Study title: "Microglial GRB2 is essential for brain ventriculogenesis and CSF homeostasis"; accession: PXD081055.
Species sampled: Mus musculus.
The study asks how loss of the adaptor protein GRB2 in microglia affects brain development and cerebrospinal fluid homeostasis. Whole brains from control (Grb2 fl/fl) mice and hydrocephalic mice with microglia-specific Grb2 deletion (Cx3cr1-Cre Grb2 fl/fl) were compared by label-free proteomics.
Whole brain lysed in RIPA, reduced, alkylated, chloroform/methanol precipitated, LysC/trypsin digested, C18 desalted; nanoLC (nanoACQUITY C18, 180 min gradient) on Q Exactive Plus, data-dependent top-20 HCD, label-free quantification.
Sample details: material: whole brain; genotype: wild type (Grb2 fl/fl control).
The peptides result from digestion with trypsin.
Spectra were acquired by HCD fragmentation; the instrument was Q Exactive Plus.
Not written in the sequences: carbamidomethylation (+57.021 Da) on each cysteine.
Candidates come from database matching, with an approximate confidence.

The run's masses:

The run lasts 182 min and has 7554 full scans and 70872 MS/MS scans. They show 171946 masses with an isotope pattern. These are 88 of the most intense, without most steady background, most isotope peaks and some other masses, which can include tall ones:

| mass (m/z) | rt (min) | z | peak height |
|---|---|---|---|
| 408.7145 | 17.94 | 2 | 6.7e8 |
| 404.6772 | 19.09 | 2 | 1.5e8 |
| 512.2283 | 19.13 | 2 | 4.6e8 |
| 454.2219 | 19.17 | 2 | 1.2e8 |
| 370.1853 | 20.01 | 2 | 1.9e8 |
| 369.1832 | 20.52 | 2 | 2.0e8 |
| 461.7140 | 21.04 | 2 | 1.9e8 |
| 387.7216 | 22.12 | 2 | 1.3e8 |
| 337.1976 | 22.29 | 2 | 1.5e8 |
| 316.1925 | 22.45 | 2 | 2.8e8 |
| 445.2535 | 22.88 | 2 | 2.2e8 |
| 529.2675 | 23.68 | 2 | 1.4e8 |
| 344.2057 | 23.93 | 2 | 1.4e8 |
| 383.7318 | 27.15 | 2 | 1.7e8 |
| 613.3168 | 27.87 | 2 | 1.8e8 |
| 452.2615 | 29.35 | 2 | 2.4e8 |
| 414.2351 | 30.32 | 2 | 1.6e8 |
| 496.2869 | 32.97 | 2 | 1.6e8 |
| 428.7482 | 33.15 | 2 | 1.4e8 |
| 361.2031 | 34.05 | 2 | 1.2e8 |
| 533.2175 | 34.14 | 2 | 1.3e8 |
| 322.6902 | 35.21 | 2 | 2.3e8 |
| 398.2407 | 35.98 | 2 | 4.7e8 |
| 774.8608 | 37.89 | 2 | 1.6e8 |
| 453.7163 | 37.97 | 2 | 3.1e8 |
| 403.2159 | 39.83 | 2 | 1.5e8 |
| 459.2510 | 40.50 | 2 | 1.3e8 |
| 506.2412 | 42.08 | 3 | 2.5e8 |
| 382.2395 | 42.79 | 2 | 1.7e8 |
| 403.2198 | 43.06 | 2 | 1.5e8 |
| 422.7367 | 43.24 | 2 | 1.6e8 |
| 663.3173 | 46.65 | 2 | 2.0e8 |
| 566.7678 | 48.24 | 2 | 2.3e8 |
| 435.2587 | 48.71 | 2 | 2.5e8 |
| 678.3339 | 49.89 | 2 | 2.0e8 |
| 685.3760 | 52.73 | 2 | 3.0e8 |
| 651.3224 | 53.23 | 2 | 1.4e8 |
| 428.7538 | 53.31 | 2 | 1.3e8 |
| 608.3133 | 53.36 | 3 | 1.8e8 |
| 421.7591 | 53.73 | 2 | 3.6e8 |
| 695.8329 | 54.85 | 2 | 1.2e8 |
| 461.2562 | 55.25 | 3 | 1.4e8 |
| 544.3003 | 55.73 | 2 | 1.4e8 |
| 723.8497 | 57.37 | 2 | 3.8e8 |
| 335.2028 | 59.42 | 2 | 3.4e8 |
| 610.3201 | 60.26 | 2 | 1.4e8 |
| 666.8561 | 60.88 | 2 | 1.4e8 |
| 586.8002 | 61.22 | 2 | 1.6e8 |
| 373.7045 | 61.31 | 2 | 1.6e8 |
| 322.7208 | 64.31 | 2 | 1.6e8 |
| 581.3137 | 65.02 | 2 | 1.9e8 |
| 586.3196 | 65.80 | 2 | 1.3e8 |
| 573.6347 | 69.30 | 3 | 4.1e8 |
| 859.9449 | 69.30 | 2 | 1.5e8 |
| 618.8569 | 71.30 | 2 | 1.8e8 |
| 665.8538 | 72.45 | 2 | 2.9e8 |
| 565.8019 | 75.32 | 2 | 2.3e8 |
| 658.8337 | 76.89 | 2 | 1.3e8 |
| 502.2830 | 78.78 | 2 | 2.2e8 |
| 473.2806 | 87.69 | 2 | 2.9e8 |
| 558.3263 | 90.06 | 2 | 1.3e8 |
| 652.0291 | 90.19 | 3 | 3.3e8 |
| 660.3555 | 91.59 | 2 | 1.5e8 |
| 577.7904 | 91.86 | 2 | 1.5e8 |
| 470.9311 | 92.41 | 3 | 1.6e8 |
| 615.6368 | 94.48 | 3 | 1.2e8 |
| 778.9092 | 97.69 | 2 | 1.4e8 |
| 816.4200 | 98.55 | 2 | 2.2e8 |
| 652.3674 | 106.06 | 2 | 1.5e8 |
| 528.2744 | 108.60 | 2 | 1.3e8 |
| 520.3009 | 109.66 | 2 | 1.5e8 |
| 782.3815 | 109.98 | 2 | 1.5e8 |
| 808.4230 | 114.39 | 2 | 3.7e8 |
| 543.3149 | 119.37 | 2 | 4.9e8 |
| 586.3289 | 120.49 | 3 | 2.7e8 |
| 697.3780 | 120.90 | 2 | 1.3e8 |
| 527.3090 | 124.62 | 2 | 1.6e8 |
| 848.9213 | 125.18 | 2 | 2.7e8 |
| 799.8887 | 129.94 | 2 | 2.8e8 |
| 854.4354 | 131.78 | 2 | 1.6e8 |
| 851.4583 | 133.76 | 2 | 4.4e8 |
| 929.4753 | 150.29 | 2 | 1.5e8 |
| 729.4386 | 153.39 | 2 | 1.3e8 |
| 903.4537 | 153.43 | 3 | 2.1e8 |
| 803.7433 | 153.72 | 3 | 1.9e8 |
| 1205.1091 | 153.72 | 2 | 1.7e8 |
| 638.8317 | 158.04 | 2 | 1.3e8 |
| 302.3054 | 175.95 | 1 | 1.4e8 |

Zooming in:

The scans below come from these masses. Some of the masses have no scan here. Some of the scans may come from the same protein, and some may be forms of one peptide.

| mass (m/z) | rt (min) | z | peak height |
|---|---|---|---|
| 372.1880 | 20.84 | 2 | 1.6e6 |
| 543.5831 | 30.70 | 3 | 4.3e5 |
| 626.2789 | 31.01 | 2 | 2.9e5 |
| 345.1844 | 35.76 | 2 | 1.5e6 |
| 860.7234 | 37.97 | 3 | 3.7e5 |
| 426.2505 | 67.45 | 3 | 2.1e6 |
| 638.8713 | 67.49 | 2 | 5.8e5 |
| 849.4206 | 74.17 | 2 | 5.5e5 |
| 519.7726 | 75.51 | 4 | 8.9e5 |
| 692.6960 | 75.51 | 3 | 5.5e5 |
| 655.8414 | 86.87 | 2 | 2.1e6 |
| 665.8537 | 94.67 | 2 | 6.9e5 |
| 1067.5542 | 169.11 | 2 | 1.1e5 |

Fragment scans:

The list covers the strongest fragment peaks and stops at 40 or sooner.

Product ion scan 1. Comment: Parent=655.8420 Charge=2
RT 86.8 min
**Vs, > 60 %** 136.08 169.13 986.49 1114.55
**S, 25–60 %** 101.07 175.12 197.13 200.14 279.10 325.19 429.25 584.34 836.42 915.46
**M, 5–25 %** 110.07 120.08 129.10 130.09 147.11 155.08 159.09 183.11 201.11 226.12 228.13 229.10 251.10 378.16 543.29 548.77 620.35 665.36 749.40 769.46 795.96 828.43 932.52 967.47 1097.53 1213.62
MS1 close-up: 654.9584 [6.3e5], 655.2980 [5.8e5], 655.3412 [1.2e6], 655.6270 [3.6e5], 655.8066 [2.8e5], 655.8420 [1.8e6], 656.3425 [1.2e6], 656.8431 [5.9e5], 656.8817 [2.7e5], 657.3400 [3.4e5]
Sequence: PVQASYFETLR (confidence 0.99)
Protein: Small ribosomal subunit protein eS10 (Gm49804, A0A3B2W864)
Fragment annotation:
a2: 169.13
y9: 1114.55
y8: 986.49
imm(Y): 136.08
int(VQ-CO): 200.14
y7: 915.46
b2: 197.13
b3: 325.19
y1: 175.12
imm(Q): 101.07
y9-NH3: 1097.53
int(FET): 378.16
y5: 665.36
int(VQ): 228.13
int(SY): 251.10
y6: 828.43
imm(F): 120.08
y10: 1213.62
y9-H2O++: 548.77

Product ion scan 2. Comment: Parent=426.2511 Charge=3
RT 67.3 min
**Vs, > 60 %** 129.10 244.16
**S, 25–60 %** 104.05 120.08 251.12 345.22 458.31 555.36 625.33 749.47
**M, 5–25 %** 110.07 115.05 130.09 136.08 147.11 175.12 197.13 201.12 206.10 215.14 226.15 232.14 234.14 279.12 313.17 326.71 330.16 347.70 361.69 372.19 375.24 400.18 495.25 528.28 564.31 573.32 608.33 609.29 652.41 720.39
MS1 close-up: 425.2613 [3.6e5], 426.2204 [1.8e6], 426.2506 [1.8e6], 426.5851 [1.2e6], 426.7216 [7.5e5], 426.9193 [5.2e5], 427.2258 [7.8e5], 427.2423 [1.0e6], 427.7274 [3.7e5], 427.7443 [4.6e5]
Sequence: GGDGIKPPPIIGR (confidence 0.99)
Protein: Obg-like ATPase 1 (Ola1, Q9CZ30)
Fragment annotation:
y3: 345.22
y5: 555.36
y7: 749.47
b7: 625.33
y4: 458.31
y1: 175.12
b2: 115.05
y2: 232.14
y7++: 375.24
y6: 652.41
b5: 400.18
y6++: 326.71
b8++: 361.69
a5: 372.19
b7++: 313.17
b6: 528.28

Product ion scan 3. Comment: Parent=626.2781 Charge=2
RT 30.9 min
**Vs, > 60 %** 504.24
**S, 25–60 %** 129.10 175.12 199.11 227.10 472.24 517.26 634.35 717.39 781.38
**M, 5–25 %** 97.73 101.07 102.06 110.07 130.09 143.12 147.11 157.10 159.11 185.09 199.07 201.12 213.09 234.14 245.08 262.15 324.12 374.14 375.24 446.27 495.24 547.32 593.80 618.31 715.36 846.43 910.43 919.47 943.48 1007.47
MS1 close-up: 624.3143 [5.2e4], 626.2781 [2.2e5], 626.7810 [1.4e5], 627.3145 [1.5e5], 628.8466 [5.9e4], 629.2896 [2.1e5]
Sequence: EDPEM(+15.99)STALSR (confidence 0.99)
Protein: Isoform 2 of Protein FAM131B (Fam131b, Q3TY60-2) (or a close relative)
Fragment annotation:
y9++: 504.24
y6: 634.35
y7: 781.38
int(PE): 227.10
y1: 175.12
int(PE-CO): 199.11
y9-CH4SO++: 472.24
y7-CH4SO: 717.39
y8-CH4SO: 846.43
y5: 547.32
y8: 910.43
y4: 446.27
y9-CH4SO: 943.48
int(PEM(+15.99)): 374.14
y9-H2O++: 495.24
y3: 375.24
y2: 262.15
b2: 245.08
int(DP): 213.09
int(DP-CO): 185.09
a1: 102.06
int(LS): 201.12
b3-H2O: 324.12

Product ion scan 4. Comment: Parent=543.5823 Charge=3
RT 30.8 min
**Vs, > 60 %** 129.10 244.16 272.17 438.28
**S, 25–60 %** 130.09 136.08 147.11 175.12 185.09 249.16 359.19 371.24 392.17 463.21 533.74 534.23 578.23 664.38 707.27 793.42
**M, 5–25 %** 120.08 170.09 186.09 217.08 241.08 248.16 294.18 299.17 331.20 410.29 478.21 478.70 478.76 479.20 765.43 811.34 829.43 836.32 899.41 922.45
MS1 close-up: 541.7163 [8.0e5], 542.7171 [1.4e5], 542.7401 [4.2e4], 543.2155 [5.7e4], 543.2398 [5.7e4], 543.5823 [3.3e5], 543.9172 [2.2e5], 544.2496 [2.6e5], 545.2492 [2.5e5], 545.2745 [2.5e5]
Sequence: RPLAPEEEEDAGCR (confidence 0.99)
Protein: Isoform 2 of Protein FAM131B (Fam131b, Q3TY60-2) (or a close relative)
Fragment annotation:
b4: 438.28
y1: 175.12
y5: 578.23
y4: 463.21
b6: 664.38
b7: 793.42
y6: 707.27
y3: 392.17
b8: 922.45
y7: 836.32
a7: 765.43
a4: 410.29

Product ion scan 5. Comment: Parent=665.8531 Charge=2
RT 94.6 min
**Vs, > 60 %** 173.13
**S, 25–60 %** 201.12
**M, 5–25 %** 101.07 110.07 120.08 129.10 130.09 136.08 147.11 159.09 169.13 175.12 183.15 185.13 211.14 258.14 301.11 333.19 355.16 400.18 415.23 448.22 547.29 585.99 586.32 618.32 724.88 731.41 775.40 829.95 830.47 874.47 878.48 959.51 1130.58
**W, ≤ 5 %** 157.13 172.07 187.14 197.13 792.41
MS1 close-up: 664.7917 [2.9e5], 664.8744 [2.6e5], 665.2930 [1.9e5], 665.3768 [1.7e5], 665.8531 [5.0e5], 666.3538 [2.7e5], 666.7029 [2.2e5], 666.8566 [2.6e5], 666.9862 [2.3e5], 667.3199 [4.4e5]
Sequence: TVGNEVIAVDWK (confidence 0.99)
Protein: Isoform 2 of Protein FAM131B (Fam131b, Q3TY60-2)
Fragment annotation:
a2: 173.13
b2: 201.12
y10: 1130.58
y2: 333.19
y6: 731.41
y5: 618.32
y1-H2O: 129.10
y7: 830.47
y3: 448.22
y1: 147.11
int(GNE): 301.11
y4: 547.29
imm(W): 159.09
b4-NH3: 355.16
int(IA): 185.13
y1-NH3: 130.09
int(VGNE): 400.18
y8: 959.51
b3: 258.14
int(GN): 172.07
int(IA-CO): 157.13

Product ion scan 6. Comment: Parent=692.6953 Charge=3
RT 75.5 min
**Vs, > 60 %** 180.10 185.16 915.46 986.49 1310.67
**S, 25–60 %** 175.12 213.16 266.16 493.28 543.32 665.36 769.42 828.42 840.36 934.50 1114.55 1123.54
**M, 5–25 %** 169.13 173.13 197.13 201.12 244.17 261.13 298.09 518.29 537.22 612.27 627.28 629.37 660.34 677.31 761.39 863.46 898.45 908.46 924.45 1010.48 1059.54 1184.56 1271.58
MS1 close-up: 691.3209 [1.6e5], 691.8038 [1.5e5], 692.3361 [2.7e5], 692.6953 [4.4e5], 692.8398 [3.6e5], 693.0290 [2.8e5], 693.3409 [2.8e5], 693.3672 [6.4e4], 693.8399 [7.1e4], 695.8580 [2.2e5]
Against scan 1, this peptide measures about 765.39 Da heavier. Recurring here: scan 1's y1, y5, y6, y7, y8 and y9.
Sequence: VLQCHKPVQASYFETLR (confidence 0.99)
Protein: Small ribosomal subunit protein eS10 (Gm49804, A0A3B2W864)
Fragment annotation:
y11: 1310.67
a2: 185.16
y8: 986.49
y7: 915.46
y5: 665.36
y1: 175.12
y6: 828.42
b2: 213.16
y9: 1114.55
int(HK): 266.16
int(PV): 197.13
int(PV-CO): 169.13
int(CH): 298.09
y4: 518.29
Probably mixed in: LSDGNEYLFQAK/2 at m/z 692.84, with b2 201.12, y4 493.28, y6 769.42, y10 1184.56, y11 1271.58

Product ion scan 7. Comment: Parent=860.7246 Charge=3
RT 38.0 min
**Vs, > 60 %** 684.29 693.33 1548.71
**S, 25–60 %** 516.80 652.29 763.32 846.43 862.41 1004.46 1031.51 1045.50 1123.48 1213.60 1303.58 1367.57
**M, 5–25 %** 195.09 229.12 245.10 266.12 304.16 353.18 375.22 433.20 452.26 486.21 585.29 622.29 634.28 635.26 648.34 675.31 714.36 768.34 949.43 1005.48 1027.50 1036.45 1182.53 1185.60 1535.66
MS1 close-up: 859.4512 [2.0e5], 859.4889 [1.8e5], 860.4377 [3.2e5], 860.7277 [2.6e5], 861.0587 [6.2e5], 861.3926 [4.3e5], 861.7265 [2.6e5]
Sequence: GHAPSTAAPAPSPAPM(+15.99)SSSVQSDEER (confidence 0.99)
Protein: Transmembrane protein 163 (Tmem163, Q8C996)
Fragment annotation:
y12++: 684.29
b8: 693.33
y12: 1367.57
b14: 1213.60
y10: 1123.48
y12-CH4SO: 1303.58
b12: 1045.50
y12-CH4SO++: 652.29
y6: 763.32
y9: 1036.45
y8: 949.43
y14++: 768.34
int(PM(+15.99)): 245.10
int(PAPS): 353.18
b12-H2O: 1027.50
y5: 635.26
b7: 622.29
b3: 266.12
y3: 433.20
y14: 1535.66
y2: 304.16
a14: 1185.60
b2: 195.09

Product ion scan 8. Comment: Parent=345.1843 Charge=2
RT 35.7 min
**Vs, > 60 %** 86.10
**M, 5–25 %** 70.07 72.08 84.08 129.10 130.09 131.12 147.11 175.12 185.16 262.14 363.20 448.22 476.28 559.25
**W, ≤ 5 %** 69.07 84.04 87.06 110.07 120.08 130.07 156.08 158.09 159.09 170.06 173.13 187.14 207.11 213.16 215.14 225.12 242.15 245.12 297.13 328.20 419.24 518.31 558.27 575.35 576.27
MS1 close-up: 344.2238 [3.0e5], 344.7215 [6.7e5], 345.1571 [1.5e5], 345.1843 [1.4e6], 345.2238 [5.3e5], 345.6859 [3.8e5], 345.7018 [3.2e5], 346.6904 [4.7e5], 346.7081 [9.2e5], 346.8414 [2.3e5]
Sequence: not identified

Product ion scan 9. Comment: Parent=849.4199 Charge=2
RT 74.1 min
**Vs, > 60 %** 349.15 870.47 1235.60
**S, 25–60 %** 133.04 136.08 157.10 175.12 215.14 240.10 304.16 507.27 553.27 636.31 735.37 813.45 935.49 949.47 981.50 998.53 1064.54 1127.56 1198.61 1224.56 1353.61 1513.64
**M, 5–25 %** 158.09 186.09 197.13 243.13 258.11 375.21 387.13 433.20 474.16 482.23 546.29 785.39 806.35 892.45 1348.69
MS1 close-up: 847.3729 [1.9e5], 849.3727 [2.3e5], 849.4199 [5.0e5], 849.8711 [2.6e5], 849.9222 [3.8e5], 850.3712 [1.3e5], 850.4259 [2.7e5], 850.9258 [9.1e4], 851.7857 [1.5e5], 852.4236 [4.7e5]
Sequence: ELEQAEQGPGLLEER (confidence 0.99)
Protein: Double C2-like domain-containing protein alpha (Doc2a, Q7TNF0)
Fragment annotation:
y8: 870.47
y10: 1127.56
y7: 813.45
y11: 1198.61
y9: 998.53
y1: 175.12
a2: 215.14
b5-H2O: 553.27
y9-NH3: 981.50
y2: 304.16
y4: 546.29
y3: 433.20
b4-H2O: 482.23
y1-NH3: 158.09
b2: 243.13

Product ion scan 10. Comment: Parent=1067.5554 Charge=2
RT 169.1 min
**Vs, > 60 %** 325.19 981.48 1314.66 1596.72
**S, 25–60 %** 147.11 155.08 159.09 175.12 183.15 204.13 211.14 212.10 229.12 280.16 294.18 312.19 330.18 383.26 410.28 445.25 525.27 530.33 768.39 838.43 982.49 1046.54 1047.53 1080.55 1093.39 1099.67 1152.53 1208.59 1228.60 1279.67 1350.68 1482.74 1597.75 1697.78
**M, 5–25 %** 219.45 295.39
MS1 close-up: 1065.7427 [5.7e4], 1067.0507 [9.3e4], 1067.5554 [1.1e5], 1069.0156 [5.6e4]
Sequence: IPTVFLM(+15.99)SFLEALETGYGK via the M+2 peak (confidence 0.90)
Protein: Dual specificity calcium/calmodulin-dependent 3',5'-cyclic nucleotide phosphodiesterase 1B (Pde1b, Q01065)
Fragment annotation:
y12: 1314.66
y5: 525.27
y8: 838.43
b3: 312.19
y1: 147.11
b2: 211.14
y10: 1080.55
int(PTVF): 445.25
a2: 183.15
y2: 204.13
b3-H2O: 294.18

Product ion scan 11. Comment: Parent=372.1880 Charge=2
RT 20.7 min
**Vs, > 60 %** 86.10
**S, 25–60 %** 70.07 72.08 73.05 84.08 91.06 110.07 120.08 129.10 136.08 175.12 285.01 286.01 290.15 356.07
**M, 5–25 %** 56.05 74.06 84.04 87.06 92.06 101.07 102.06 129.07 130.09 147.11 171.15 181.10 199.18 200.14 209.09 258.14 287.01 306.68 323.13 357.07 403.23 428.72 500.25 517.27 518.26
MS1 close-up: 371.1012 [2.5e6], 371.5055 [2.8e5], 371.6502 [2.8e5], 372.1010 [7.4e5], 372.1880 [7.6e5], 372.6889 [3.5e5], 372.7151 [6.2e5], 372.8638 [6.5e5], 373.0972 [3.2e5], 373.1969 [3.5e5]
Sequence: AGPDEVR (confidence 0.50); or something unlisted (confidence 0.50)
Protein: Obg-like ATPase 1 (Ola1, Q9CZ30), if the peptide is right
Fragment annotation:
imm(P): 70.07
y1: 175.12
imm(V): 72.08
imm(E-H2O): 84.04
b4-H2O: 323.13
y4: 518.26
y3: 403.23
imm(E): 102.06
a2: 101.07
b2: 129.07
y4-H2O: 500.25

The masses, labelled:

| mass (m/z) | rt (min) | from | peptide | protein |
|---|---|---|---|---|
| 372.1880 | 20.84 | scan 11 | AGPDEVR (only a guess) | Ola1, if the peptide is right |
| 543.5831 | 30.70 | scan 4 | RPLAPEEEEDAGCR | Fam131b (or a close relative) |
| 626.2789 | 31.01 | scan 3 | EDPEM(+15.99)STALSR | Fam131b (or a close relative) |
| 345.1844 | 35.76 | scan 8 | no label | - |
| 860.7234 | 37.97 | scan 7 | GHAPSTAAPAPSPAPM(+15.99)SSSVQSDEER | Tmem163 |
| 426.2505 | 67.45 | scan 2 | GGDGIKPPPIIGR | Ola1 |
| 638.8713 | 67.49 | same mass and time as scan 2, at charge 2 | GGDGIKPPPIIGR | Ola1 |
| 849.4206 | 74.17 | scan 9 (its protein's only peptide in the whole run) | ELEQAEQGPGLLEER | Doc2a (rests on one peptide) |
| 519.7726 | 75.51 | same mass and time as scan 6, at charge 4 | VLQCHKPVQASYFETLR | Small ribosomal subunit protein eS10 (A0A3B2W864) |
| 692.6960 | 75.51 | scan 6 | VLQCHKPVQASYFETLR | Small ribosomal subunit protein eS10 (A0A3B2W864) |
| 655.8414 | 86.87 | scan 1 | PVQASYFETLR | Small ribosomal subunit protein eS10 (A0A3B2W864) |
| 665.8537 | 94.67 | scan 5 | TVGNEVIAVDWK | Fam131b |
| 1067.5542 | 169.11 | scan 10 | IPTVFLM(+15.99)SFLEALETGYGK via the M+2 peak | Pde1b |

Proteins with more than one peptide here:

- Scans 1 and 6: 2 peptides of Small ribosomal subunit protein eS10 (Gm49804, A0A3B2W864). These scans cover residues 247-263 of its 287 residues.
- Scans 3, 4 and 5: 3 peptides of Isoform 2 of Protein FAM131B (Fam131b, Q3TY60-2). These scans cover residues 8-19, 294-307 and 316-326 of its 348 residues. 2 of the peptides could also come from a close relative.